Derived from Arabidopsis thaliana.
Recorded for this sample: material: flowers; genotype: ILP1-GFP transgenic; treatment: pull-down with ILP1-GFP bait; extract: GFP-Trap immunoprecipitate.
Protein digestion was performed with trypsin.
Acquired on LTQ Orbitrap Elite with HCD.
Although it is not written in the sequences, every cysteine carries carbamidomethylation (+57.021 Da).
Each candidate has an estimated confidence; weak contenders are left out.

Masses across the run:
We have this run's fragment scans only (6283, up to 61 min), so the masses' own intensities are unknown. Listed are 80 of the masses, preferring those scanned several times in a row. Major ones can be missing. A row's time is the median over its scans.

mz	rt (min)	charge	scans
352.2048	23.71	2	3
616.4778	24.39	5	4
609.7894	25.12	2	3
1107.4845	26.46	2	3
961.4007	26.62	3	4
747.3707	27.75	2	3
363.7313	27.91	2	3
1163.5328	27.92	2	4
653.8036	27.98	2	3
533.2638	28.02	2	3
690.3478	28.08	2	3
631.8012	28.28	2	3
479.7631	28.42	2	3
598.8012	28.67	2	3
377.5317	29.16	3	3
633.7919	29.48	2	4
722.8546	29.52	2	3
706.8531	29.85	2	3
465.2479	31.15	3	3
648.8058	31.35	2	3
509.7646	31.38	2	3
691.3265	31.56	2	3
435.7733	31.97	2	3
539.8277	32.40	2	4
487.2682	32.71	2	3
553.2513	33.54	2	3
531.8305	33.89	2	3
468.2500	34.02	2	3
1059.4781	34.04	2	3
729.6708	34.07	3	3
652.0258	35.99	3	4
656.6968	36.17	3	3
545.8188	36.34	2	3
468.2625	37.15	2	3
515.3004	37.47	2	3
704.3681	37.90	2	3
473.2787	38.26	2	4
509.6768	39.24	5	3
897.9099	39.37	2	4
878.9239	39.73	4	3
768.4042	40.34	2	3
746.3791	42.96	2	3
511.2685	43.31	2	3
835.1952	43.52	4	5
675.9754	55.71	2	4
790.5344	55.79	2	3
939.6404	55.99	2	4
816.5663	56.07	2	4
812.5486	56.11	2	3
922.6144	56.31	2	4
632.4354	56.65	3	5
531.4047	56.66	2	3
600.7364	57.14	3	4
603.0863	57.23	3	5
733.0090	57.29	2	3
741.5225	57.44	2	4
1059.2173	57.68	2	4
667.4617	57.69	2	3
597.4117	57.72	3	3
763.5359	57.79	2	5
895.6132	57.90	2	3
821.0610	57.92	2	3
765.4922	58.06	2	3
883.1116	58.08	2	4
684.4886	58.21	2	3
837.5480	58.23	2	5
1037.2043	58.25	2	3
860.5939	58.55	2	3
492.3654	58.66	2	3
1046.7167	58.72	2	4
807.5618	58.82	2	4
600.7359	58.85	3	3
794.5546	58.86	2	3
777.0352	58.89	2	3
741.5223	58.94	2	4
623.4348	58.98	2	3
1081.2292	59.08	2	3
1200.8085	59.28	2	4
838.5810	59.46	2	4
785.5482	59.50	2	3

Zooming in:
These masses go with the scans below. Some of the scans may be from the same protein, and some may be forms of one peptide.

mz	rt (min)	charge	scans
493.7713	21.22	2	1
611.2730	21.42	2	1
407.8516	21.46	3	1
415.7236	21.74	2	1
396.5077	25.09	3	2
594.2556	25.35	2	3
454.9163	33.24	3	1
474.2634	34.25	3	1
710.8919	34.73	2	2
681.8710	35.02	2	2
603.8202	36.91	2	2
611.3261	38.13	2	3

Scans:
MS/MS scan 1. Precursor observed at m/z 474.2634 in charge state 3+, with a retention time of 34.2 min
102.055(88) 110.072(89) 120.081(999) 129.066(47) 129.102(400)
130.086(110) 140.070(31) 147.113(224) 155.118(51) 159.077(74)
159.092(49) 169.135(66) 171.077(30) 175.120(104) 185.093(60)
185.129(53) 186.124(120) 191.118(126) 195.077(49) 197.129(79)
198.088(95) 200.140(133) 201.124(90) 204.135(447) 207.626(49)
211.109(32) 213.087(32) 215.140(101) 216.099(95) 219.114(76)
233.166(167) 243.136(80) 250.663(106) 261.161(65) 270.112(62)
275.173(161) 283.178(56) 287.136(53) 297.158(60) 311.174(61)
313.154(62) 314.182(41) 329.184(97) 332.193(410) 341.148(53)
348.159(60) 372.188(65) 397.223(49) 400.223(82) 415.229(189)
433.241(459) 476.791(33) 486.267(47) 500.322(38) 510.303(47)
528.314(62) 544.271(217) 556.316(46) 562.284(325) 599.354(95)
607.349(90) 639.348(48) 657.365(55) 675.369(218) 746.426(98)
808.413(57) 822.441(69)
ID: AKNTIAFLETGAGK
Probability correct: 99%
From: Endoribonuclease Dicer homolog 1 (DCL1, Q9SP32)
Peak annotations:
147.113	y1
204.135	y2
275.173	y3
332.193	y4
433.241	y5
562.284	y6
675.369	y7
822.441	y8
200.140	b2
314.182	b3
415.229	b4
528.314	b5
599.354	b6
746.426	b7
129.102	y1-H2O
130.086	y1-NH3
186.124	y2-H2O
544.271	y6-H2O
657.365	y7-H2O
329.184	y7-H2O++
297.158	b3-NH3
397.223	b4-H2O
510.303	b5-H2O
486.267	b9-NH3++
500.322	a5
129.066	GA internal
159.077	TG internal
185.129	IA internal
191.118	AF-CO internal
197.129	TI-H2O internal
198.088	NT-H2O internal
215.140	TI internal
216.099	NT internal
219.114	AF internal
233.166	FL-CO internal
243.136	LE internal
261.161	FL internal
287.136	TGAG internal
400.223	NTIA internal
102.055	immonium E
120.081	immonium F

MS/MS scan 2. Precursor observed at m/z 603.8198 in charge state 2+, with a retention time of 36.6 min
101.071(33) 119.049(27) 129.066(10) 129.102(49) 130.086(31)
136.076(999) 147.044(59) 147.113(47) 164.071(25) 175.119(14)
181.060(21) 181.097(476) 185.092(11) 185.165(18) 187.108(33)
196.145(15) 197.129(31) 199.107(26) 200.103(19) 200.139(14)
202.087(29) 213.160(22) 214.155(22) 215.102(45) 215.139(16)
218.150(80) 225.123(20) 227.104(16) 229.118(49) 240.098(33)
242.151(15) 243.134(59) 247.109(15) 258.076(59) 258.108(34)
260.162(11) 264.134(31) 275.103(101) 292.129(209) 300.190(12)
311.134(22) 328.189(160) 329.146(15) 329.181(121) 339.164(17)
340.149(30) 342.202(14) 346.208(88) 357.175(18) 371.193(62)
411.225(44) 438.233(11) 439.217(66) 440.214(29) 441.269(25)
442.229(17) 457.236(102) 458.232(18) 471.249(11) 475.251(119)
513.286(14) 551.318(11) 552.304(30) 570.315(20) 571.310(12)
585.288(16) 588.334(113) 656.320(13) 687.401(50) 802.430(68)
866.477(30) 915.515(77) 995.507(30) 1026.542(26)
ID: YQLDVLEQAK
Probability correct: 99%
From: Endoribonuclease Dicer homolog 1 (DCL1, Q9SP32)
Peak annotations:
147.113	y1
218.150	y2
346.208	y3
475.251	y4
588.334	y5
687.401	y6
802.430	y7
915.515	y8
292.129	b2
129.102	y1-H2O
130.086	y1-NH3
200.139	y2-H2O
329.181	y3-NH3
457.236	y4-H2O
571.310	y5-NH3
1026.542	y9-NH3
513.286	y9-H2O++
275.103	b2-NH3
264.134	a2
185.165	VL-CO internal
187.108	DV-CO internal
200.103	QA internal
213.160	VL internal
214.155	QL-CO internal
215.102	DV internal
215.139	LE-CO internal
225.123	LE-H2O internal
229.118	LD internal
240.098	EQ-H2O internal
242.151	QL internal
243.134	LE internal
258.108	EQ internal
311.134	EQA-H2O internal
328.189	LDV internal
329.146	EQA internal
342.202	VLE internal
357.175	QLD internal
371.193	LEQ internal
441.269	LDVL internal
442.229	LEQA internal
101.071	immonium Q
136.076	immonium Y

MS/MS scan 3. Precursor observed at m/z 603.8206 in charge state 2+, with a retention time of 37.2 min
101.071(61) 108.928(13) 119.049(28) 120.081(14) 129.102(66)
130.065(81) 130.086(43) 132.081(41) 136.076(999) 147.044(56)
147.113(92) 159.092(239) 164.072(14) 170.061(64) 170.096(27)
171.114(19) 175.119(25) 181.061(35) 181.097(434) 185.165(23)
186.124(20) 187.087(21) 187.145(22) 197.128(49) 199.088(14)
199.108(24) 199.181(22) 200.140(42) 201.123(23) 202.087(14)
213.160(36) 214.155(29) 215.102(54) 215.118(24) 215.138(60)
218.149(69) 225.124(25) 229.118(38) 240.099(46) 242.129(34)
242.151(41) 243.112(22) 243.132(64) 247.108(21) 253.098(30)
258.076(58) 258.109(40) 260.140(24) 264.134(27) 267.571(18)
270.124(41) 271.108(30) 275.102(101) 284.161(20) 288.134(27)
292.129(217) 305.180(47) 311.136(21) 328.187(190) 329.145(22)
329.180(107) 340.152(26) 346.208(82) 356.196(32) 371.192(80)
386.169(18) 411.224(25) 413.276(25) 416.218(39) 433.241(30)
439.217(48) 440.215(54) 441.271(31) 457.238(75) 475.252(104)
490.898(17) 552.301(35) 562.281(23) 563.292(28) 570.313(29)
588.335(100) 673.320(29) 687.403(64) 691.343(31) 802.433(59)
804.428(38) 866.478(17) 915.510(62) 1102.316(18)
The same precursor as scan 2. Recurring here: scan 2's y1, y2, y3, y4, y5, y6, y7 and y8.
ID: YQLDVLEQAK
Probability correct: 99%
From: Endoribonuclease Dicer homolog 1 (DCL1, Q9SP32)
Peak annotations:
147.113	y1
218.149	y2
346.208	y3
475.252	y4
588.335	y5
687.403	y6
802.433	y7
915.510	y8
292.129	b2
129.102	y1-H2O
130.086	y1-NH3
200.140	y2-H2O
201.123	y2-NH3
329.180	y3-NH3
457.238	y4-H2O
275.102	b2-NH3
264.134	a2
185.165	VL-CO internal
213.160	VL internal
214.155	QL-CO internal
215.102	DV internal
215.138	LE-CO internal
225.124	LE-H2O internal
229.118	LD internal
240.099	EQ-H2O internal
242.151	QL internal
243.132	LE internal
258.109	EQ internal
311.136	EQA-H2O internal
328.187	LDV internal
329.145	EQA internal
371.192	LEQ internal
441.271	LDVL internal
101.071	immonium Q
136.076	immonium Y

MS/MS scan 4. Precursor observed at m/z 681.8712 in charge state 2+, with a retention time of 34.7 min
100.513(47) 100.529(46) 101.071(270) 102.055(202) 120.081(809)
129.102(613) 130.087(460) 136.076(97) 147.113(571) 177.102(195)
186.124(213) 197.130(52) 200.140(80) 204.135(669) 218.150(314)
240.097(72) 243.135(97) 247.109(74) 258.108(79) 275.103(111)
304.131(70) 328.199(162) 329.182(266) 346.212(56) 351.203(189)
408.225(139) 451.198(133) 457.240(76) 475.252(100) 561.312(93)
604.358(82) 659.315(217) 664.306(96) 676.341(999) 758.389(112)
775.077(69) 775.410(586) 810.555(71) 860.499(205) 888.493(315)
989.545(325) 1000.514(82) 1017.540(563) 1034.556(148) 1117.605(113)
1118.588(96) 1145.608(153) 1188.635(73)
Relative to scan 3, this peptide measures about 156.10 Da heavier. Shared peaks include that scan's y1, y2, y3 and y4.
ID: RYQLDVLEQAK
Probability correct: 99%
From: Endoribonuclease Dicer homolog 1 (DCL1, Q9SP32)
Peak annotations:
147.113	y1
218.150	y2
346.212	y3
475.252	y4
561.312	b4
676.341	b5
775.410	b6
888.493	b7
1017.540	b8
1145.608	b9
129.102	y1-H2O
130.087	y1-NH3
200.140	y2-H2O
328.199	y3-H2O
329.182	y3-NH3
457.240	y4-H2O
1188.635	y10-H2O
659.315	b5-NH3
758.389	b6-NH3
1000.514	b8-NH3
860.499	a7
989.545	a8
1117.605	a9
240.097	EQ-H2O internal
243.135	LE internal
258.108	EQ internal
101.071	immonium Q
102.055	immonium E
136.076	immonium Y

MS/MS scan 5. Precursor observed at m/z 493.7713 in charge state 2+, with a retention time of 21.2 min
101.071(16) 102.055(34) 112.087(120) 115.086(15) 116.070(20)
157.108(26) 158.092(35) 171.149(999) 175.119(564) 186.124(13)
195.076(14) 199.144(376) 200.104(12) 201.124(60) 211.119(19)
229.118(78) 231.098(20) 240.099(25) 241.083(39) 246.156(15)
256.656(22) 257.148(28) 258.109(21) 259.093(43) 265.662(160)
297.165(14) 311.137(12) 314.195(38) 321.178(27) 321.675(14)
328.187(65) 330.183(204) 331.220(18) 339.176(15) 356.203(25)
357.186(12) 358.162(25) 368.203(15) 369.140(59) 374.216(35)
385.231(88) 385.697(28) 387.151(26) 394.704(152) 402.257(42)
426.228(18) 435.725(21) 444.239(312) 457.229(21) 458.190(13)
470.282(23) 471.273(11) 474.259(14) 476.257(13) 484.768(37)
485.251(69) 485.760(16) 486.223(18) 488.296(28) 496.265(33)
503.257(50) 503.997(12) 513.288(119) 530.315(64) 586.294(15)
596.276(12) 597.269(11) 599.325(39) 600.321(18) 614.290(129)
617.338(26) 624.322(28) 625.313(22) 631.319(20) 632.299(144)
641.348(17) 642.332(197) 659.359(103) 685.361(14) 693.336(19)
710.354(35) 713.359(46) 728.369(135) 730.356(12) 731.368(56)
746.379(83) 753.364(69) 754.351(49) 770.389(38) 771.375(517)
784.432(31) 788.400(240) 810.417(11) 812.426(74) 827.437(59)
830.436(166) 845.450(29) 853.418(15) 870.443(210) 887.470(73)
ID: VVEEQARR
Probability correct: 99%
From: Endoribonuclease Dicer homolog 1 (DCL1, Q9SP32)
Peak annotations:
175.119	y1
331.220	y2
402.257	y3
530.315	y4
265.662	y4++
659.359	y5
330.183	y5++
788.400	y6
394.704	y6++
887.470	y7
444.239	y7++
199.144	b2
328.187	b3
457.229	b4
812.426	b7
157.108	y1-H2O
158.092	y1-NH3
314.195	y2-NH3
385.231	y3-NH3
513.288	y4-NH3
257.148	y4-NH3++
641.348	y5-H2O
642.332	y5-NH3
321.178	y5-H2O++
770.389	y6-H2O
771.375	y6-NH3
385.697	y6-H2O++
870.443	y7-NH3
435.725	y7-NH3++
171.149	a2
784.432	a7
484.768	p-H2O++
200.104	QA internal
201.124	VE-CO internal
229.118	VE internal
231.098	EE-CO internal
240.099	EQ-H2O internal
241.083	EE-H2O internal
258.109	EQ internal
259.093	EE internal
356.203	QAR internal
358.162	VEE internal
369.140	EEQ-H2O internal
387.151	EEQ internal
458.190	EEQA internal
486.223	VEEQ internal
101.071	immonium Q
102.055	immonium E
112.087	immonium R-NH3

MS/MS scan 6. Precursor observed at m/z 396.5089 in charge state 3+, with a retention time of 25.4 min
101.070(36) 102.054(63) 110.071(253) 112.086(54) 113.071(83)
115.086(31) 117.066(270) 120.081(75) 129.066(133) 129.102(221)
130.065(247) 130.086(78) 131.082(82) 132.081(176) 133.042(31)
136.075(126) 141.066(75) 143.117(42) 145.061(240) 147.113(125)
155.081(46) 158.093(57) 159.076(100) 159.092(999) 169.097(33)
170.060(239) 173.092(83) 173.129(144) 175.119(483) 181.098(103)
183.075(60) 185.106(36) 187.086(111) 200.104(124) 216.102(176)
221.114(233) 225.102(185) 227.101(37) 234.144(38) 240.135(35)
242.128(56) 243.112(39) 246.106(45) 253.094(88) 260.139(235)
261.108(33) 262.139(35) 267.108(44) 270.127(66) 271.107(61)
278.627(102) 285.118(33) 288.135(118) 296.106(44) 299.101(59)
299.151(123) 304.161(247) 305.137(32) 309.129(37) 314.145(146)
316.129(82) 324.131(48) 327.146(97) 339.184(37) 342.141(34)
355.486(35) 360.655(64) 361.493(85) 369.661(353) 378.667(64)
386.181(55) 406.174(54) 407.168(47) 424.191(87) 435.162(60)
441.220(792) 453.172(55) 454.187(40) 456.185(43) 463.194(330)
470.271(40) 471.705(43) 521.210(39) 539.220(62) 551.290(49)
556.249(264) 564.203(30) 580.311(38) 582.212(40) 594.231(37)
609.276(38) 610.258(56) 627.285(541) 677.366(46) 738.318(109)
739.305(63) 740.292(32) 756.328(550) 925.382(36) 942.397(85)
ID: SGTWEADHER
Probability correct: 90%
From: Endoribonuclease Dicer homolog 1 (DCL1, Q9SP32)
Peak annotations:
175.119	y1
304.161	y2
441.220	y3
221.114	y3++
556.249	y4
278.627	y4++
627.285	y5
314.145	y5++
756.328	y6
378.667	y6++
471.705	y7++
145.061	b2
246.106	b3
158.093	y1-NH3
424.191	y3-NH3
539.220	y4-NH3
609.276	y5-H2O
610.258	y5-NH3
305.137	y5-H2O++
738.318	y6-H2O
739.305	y6-NH3
369.661	y6-H2O++
925.382	y7-NH3
463.194	y7-NH3++
117.066	a2
131.082	GT-CO internal
141.066	GT-H2O internal
159.076	GT internal
253.094	DH internal
260.139	TW-CO internal
267.108	HE internal
288.135	TW internal
316.129	WE internal
324.131	ADH internal
453.172	EADH internal
102.054	immonium E
110.071	immonium H
112.086	immonium R-NH3
159.092	immonium W

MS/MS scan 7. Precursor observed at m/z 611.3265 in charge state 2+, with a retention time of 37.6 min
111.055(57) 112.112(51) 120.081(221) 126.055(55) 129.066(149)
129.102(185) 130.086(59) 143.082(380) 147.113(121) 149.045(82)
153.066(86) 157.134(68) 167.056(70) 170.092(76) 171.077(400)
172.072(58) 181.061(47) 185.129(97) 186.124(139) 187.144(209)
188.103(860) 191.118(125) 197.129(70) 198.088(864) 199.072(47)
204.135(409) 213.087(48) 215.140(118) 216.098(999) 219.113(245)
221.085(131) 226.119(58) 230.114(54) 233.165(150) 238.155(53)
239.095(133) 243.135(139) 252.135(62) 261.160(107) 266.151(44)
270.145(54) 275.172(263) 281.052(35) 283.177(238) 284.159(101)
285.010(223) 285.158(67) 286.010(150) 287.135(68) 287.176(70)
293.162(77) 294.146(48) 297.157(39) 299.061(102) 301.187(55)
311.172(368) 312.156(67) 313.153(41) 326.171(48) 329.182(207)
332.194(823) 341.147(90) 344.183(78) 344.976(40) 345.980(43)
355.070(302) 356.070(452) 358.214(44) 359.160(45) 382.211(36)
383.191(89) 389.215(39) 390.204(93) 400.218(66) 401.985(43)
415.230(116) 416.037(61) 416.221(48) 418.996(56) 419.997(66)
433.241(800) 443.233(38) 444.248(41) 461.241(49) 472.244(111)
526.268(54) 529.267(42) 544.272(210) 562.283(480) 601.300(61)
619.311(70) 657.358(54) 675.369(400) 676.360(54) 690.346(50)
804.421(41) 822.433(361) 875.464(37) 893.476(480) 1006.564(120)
Against scan 1, this peptide measures about 199.13 Da lighter. Recurring here: that scan's y1, y2, y3, y4, y5, y6, y7 and y8. Moved by the same mass: scan 1's b4 to 216.098 (b2 here), b5 to 329.182 (b3 here), b6 to 400.218 (b4 here).
ID: NTIAFLETGAGK
Probability correct: 99%
From: Endoribonuclease Dicer homolog 1 (DCL1, Q9SP32)
Peak annotations:
147.113	y1
204.135	y2
275.172	y3
332.194	y4
433.241	y5
562.283	y6
675.369	y7
822.433	y8
893.476	y9
1006.564	y10
216.098	b2
329.182	b3
400.218	b4
129.102	y1-H2O
130.086	y1-NH3
186.124	y2-H2O
415.230	y5-H2O
544.272	y6-H2O
657.358	y7-H2O
804.421	y8-H2O
875.464	y9-H2O
198.088	b2-H2O
199.072	b2-NH3
311.172	b3-H2O
312.156	b3-NH3
382.211	b4-H2O
383.191	b4-NH3
188.103	a2
301.187	a3
129.066	GA internal
157.134	IA-CO internal
185.129	IA internal
187.144	TI-CO internal
191.118	AF-CO internal
197.129	TI-H2O internal
215.140	TI internal
219.113	AF internal
230.114	TGA internal
233.165	FL-CO internal
243.135	LE internal
261.160	FL internal
287.135	TGAG internal
326.171	LET-H2O internal
344.183	LET internal
359.160	ETGA internal
390.204	FLE internal
461.241	AFLE internal
120.081	immonium F

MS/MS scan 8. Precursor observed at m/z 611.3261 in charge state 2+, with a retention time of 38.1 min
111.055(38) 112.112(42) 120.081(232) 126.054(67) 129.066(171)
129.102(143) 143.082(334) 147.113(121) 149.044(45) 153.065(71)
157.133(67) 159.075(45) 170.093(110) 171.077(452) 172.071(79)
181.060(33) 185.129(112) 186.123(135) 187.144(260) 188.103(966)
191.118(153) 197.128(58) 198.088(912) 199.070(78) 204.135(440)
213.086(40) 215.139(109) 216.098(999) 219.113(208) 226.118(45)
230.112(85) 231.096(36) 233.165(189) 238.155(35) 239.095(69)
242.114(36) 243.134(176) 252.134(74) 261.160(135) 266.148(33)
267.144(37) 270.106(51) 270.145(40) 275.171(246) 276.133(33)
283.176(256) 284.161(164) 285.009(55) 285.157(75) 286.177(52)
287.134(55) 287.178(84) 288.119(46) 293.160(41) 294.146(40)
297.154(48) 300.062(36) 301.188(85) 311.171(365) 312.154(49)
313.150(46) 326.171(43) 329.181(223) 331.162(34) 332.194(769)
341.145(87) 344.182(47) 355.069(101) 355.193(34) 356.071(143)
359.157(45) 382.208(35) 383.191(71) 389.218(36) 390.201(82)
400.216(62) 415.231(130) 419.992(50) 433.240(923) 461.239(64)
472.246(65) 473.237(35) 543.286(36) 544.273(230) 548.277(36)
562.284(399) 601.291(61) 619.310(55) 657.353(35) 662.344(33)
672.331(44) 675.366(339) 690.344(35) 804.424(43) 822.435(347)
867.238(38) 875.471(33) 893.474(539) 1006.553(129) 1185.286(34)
Same precursor as scan 7. The peaks in common include scan 7's y3, y4, y5, y6, y7, y8, y9 and y10.
ID: NTIAFLETGAGK
Probability correct: 99%
From: Endoribonuclease Dicer homolog 1 (DCL1, Q9SP32)
Peak annotations:
147.113	y1
204.135	y2
275.171	y3
332.194	y4
433.240	y5
562.284	y6
675.366	y7
822.435	y8
893.474	y9
1006.553	y10
216.098	b2
329.181	b3
400.216	b4
129.102	y1-H2O
186.123	y2-H2O
415.231	y5-H2O
544.273	y6-H2O
657.353	y7-H2O
804.424	y8-H2O
875.471	y9-H2O
198.088	b2-H2O
199.070	b2-NH3
311.171	b3-H2O
312.154	b3-NH3
382.208	b4-H2O
383.191	b4-NH3
188.103	a2
301.188	a3
129.066	GA internal
157.133	IA-CO internal
159.075	TG internal
185.129	IA internal
187.144	TI-CO internal
191.118	AF-CO internal
197.128	TI-H2O internal
213.086	ET-H2O internal
215.139	TI internal
219.113	AF internal
230.112	TGA internal
231.096	ET internal
233.165	FL-CO internal
243.134	LE internal
261.160	FL internal
286.177	TIA internal
287.134	TGAG internal
288.119	ETG internal
326.171	LET-H2O internal
344.182	LET internal
359.157	ETGA internal
390.201	FLE internal
461.239	AFLE internal
120.081	immonium F

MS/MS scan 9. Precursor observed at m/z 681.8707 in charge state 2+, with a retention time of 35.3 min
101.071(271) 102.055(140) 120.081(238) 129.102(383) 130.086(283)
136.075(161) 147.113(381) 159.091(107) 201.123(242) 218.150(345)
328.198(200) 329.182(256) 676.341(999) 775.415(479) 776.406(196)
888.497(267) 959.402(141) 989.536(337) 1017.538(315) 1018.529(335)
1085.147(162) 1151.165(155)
Same precursor as scan 4. Recurring here: that scan's b5, b6, b7, b8, y1 and y2.
ID: RYQLDVLEQAK
Probability correct: 99%
From: Endoribonuclease Dicer homolog 1 (DCL1, Q9SP32)
Peak annotations:
147.113	y1
218.150	y2
676.341	b5
775.415	b6
888.497	b7
1017.538	b8
129.102	y1-H2O
130.086	y1-NH3
201.123	y2-NH3
328.198	y3-H2O
329.182	y3-NH3
101.071	immonium Q
102.055	immonium E
136.075	immonium Y

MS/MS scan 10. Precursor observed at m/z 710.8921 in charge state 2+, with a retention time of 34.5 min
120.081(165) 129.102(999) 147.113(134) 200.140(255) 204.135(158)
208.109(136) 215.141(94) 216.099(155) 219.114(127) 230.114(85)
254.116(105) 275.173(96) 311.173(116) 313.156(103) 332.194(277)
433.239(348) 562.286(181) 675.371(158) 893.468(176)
Same neutral mass as scan 1, in a different charge state and at about the same time. Shared peaks include scan 1's b2, y1, y2, y3, y4, y5, y6 and y7.
ID: AKNTIAFLETGAGK
Probability correct: 99%
From: Endoribonuclease Dicer homolog 1 (DCL1, Q9SP32)
Peak annotations:
147.113	y1
204.135	y2
275.173	y3
332.194	y4
433.239	y5
562.286	y6
675.371	y7
893.468	y9
200.140	b2
129.102	y1-H2O
215.141	TI internal
216.099	NT internal
219.114	AF internal
230.114	TGA internal
120.081	immonium F

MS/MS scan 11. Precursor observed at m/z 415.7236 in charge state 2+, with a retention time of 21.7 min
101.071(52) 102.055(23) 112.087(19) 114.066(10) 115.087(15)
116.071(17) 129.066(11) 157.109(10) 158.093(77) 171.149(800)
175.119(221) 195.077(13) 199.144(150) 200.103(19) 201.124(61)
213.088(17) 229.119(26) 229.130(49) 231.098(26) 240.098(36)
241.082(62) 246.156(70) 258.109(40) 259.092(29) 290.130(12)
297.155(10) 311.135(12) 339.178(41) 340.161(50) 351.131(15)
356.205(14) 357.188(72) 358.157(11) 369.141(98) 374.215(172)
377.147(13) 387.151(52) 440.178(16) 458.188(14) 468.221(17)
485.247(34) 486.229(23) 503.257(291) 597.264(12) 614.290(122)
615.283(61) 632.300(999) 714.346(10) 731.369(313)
Relative to scan 5, this peptide measures about 156.10 Da lighter. The peaks in common include scan 5's b2 and y1. Shifted by that mass: that scan's y3 to 246.156 (y2 here), y4 to 374.215 (y3 here), y5 to 503.257 (y4 here), y6 to 632.300 (y5 here), y7 to 731.369 (y6 here).
ID: VVEEQAR
Probability correct: 90%
From: Endoribonuclease Dicer homolog 1 (DCL1, Q9SP32)
Peak annotations:
175.119	y1
246.156	y2
374.215	y3
503.257	y4
632.300	y5
731.369	y6
199.144	b2
157.109	y1-H2O
158.093	y1-NH3
229.130	y2-NH3
356.205	y3-H2O
357.188	y3-NH3
485.247	y4-H2O
486.229	y4-NH3
614.290	y5-H2O
714.346	y6-NH3
171.149	a2
200.103	QA internal
201.124	VE-CO internal
229.119	VE internal
231.098	EE-CO internal
240.098	EQ-H2O internal
241.082	EE-H2O internal
258.109	EQ internal
259.092	EE internal
369.141	EEQ-H2O internal
387.151	EEQ internal
458.188	EEQA internal
101.071	immonium Q
102.055	immonium E
112.087	immonium R-NH3

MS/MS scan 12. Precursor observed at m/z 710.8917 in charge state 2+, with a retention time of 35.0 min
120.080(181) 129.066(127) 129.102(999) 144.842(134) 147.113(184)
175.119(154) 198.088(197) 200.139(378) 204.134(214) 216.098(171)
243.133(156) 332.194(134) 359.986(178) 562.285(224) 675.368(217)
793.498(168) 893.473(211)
Same neutral mass as scan 1, at another charge. The peaks in common include scan 1's b2, y1, y2, y4, y6 and y7.
ID: AKNTIAFLETGAGK
Probability correct: 99%
From: Endoribonuclease Dicer homolog 1 (DCL1, Q9SP32)
Peak annotations:
147.113	y1
204.134	y2
332.194	y4
562.285	y6
675.368	y7
893.473	y9
200.139	b2
129.102	y1-H2O
129.066	GA internal
198.088	NT-H2O internal
216.098	NT internal
243.133	LE internal
120.080	immonium F

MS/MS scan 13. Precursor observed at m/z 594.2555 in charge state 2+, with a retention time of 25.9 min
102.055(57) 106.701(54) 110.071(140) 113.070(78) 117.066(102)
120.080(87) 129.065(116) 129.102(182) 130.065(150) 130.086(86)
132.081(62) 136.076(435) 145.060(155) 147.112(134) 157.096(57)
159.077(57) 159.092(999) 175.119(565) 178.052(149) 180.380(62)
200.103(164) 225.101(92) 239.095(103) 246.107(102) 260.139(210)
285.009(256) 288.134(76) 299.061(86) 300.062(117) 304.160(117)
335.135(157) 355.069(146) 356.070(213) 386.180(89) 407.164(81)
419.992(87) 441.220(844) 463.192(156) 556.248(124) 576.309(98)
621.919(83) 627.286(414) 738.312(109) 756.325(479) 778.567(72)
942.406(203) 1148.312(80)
Same neutral mass as scan 6, in a different charge state. Recurring here: that scan's b2, b3, y1, y2, y3, y4, y5 and y6.
ID: SGTWEADHER
Probability correct: 99%
From: Endoribonuclease Dicer homolog 1 (DCL1, Q9SP32)
Peak annotations:
175.119	y1
304.160	y2
441.220	y3
556.248	y4
627.286	y5
756.325	y6
942.406	y7
145.060	b2
246.107	b3
738.312	y6-H2O
463.192	y7-NH3++
117.066	a2
159.077	GT internal
260.139	TW-CO internal
288.134	TW internal
102.055	immonium E
110.071	immonium H
159.092	immonium W

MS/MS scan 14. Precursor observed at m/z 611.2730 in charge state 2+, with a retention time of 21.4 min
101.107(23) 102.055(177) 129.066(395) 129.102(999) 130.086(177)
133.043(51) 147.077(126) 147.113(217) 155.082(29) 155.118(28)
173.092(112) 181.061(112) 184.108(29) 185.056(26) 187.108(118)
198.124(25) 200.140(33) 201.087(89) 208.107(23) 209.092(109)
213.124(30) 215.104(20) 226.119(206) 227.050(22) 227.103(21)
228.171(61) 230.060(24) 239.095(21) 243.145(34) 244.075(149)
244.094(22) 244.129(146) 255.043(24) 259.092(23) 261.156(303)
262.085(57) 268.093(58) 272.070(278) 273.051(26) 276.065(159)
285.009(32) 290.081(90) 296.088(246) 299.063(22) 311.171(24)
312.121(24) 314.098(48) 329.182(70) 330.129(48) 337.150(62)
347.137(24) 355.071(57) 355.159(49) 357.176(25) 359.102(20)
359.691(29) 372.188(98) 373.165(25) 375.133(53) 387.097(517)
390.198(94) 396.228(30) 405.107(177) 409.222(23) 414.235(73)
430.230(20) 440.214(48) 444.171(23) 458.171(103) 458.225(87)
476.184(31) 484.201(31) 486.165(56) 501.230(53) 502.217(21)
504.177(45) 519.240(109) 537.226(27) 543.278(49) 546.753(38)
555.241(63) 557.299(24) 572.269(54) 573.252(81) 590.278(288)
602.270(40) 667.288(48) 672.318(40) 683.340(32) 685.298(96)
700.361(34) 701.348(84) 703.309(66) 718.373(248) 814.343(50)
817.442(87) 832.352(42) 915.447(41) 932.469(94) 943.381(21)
ID: ECDVKAEENK
Probability correct: 99%
From: Endoribonuclease Dicer homolog 1 (DCL1, Q9SP32)
Peak annotations:
147.113	y1
261.156	y2
390.198	y3
519.240	y4
590.278	y5
718.373	y6
359.691	y6++
817.442	y7
409.222	y7++
932.469	y8
546.753	y9++
290.081	b2
405.107	b3
504.177	b4
703.309	b6
832.352	b7
129.102	y1-H2O
130.086	y1-NH3
243.145	y2-H2O
244.129	y2-NH3
372.188	y3-H2O
501.230	y4-H2O
502.217	y4-NH3
572.269	y5-H2O
573.252	y5-NH3
700.361	y6-H2O
701.348	y6-NH3
915.447	y8-NH3
458.225	y8-NH3++
272.070	b2-H2O
387.097	b3-H2O
486.165	b4-H2O
685.298	b6-H2O
814.343	b7-H2O
943.381	b8-H2O
102.055	a1
262.085	a2
476.184	a4
602.270	p-H2O++
173.092	AE-CO internal
187.108	DV-CO internal
200.140	KA internal
201.087	AE internal
215.104	DV internal
228.171	VK internal
244.094	EN internal
259.092	EE internal
276.065	CD internal
311.171	KAE-H2O internal
312.121	AEE-H2O internal
329.182	KAE internal
330.129	AEE internal
375.133	CDV internal
414.235	DVKA internal
444.171	AEEN internal
101.107	immonium K
133.043	immonium C(cam)

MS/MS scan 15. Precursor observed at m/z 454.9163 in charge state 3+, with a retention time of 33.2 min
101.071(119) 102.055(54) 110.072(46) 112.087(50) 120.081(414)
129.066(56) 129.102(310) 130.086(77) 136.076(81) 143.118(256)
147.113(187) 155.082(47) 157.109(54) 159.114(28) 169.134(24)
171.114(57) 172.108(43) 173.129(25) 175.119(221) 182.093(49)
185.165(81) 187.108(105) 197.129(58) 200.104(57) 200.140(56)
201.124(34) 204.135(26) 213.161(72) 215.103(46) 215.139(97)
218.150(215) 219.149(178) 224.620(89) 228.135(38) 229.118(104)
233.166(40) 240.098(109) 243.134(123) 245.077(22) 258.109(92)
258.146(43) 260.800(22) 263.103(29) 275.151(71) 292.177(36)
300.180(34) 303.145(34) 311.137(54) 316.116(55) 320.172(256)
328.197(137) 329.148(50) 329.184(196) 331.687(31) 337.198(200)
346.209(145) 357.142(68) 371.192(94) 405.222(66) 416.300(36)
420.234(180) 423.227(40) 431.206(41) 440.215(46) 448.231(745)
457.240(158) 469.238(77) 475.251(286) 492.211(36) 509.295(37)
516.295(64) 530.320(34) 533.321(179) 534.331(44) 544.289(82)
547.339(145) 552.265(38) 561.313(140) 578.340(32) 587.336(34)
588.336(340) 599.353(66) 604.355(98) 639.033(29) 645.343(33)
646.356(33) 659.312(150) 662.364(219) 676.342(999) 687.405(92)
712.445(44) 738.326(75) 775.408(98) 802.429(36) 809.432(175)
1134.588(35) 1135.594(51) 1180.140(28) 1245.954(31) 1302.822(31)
Same neutral mass as scan 9, in a different charge state, but 2 min earlier. The peaks in common include that scan's b5, b6, y1 and y2.
ID: RYQLDVLEQAK
Probability correct: 99%
From: Endoribonuclease Dicer homolog 1 (DCL1, Q9SP32)
Peak annotations:
147.113	y1
218.150	y2
346.209	y3
475.251	y4
588.336	y5
687.405	y6
802.429	y7
320.172	b2
448.231	b3
224.620	b3++
561.313	b4
676.342	b5
775.408	b6
129.102	y1-H2O
130.086	y1-NH3
200.140	y2-H2O
201.124	y2-NH3
328.197	y3-H2O
329.184	y3-NH3
457.240	y4-H2O
303.145	b2-NH3
431.206	b3-NH3
544.289	b4-NH3
659.312	b5-NH3
292.177	a2
420.234	a3
533.321	a4
172.108	QA-CO internal
185.165	VL-CO internal
187.108	DV-CO internal
200.104	QA internal
213.161	VL internal
215.103	DV internal
215.139	LE-CO internal
229.118	LD internal
240.098	EQ-H2O internal
243.134	LE internal
258.109	EQ internal
311.137	EQA-H2O internal
329.148	EQA internal
371.192	LEQ internal
101.071	immonium Q
102.055	immonium E
112.087	immonium R-NH3
136.076	immonium Y

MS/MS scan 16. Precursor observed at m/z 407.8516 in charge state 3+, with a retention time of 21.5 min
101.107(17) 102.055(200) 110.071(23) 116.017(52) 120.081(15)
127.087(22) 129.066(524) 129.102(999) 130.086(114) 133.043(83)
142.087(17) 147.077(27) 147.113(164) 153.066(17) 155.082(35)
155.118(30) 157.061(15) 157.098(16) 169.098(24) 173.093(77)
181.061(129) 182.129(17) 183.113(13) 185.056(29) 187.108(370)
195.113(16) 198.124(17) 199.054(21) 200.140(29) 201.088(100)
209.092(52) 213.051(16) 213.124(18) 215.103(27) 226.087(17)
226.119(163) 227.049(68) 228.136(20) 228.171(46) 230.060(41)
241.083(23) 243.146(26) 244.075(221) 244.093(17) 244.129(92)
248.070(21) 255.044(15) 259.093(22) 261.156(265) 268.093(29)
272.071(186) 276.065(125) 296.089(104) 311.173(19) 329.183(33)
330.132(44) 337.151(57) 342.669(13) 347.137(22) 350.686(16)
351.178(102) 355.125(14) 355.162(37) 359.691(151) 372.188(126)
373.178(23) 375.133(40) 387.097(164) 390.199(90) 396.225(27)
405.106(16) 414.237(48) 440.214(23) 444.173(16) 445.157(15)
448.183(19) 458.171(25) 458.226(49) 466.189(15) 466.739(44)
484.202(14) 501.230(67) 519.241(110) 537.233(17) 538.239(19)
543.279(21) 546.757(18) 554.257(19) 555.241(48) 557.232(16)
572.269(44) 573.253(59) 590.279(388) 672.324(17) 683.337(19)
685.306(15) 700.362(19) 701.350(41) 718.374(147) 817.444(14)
Same neutral mass as scan 14, at another charge and at about the same time. The peaks in common include that scan's y2, y3, y4, y5, y6, y6++, y7 and y9++.
ID: ECDVKAEENK
Probability correct: 99%
From: Endoribonuclease Dicer homolog 1 (DCL1, Q9SP32)
Peak annotations:
147.113	y1
261.156	y2
390.199	y3
519.241	y4
590.279	y5
718.374	y6
359.691	y6++
817.444	y7
466.739	y8++
546.757	y9++
405.106	b3
129.102	y1-H2O
130.086	y1-NH3
243.146	y2-H2O
244.129	y2-NH3
372.188	y3-H2O
501.230	y4-H2O
572.269	y5-H2O
573.253	y5-NH3
700.362	y6-H2O
701.350	y6-NH3
350.686	y6-H2O++
351.178	y6-NH3++
458.226	y8-NH3++
538.239	y9-NH3++
272.071	b2-H2O
387.097	b3-H2O
102.055	a1
311.173	KAE-H2O internal
329.183	KAE internal
330.132	AEE internal
375.133	CDV internal
414.237	DVKA internal
444.173	AEEN internal
101.107	immonium K
133.043	immonium C(cam)

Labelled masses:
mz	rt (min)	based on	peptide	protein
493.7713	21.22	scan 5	VVEEQARR	DCL1
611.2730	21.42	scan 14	ECDVKAEENK	DCL1
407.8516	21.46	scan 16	ECDVKAEENK	DCL1
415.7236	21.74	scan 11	VVEEQAR	DCL1
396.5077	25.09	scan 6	SGTWEADHER	DCL1
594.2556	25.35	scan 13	SGTWEADHER	DCL1
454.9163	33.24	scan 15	RYQLDVLEQAK	DCL1
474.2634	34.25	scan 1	AKNTIAFLETGAGK	DCL1
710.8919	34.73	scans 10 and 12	AKNTIAFLETGAGK	DCL1
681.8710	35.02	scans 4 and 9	RYQLDVLEQAK	DCL1
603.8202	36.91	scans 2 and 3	YQLDVLEQAK	DCL1
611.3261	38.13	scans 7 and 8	NTIAFLETGAGK	DCL1

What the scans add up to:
- Scans 1, 2, 3, 4, 5, 6, 7, 8, 9, 10, 11, 12, 13, 14, 15 and 16: 8 peptides of Endoribonuclease Dicer homolog 1 (DCL1, Q9SP32). These scans cover residues 205-214, 225-234 and 244-275 of its 1909 residues.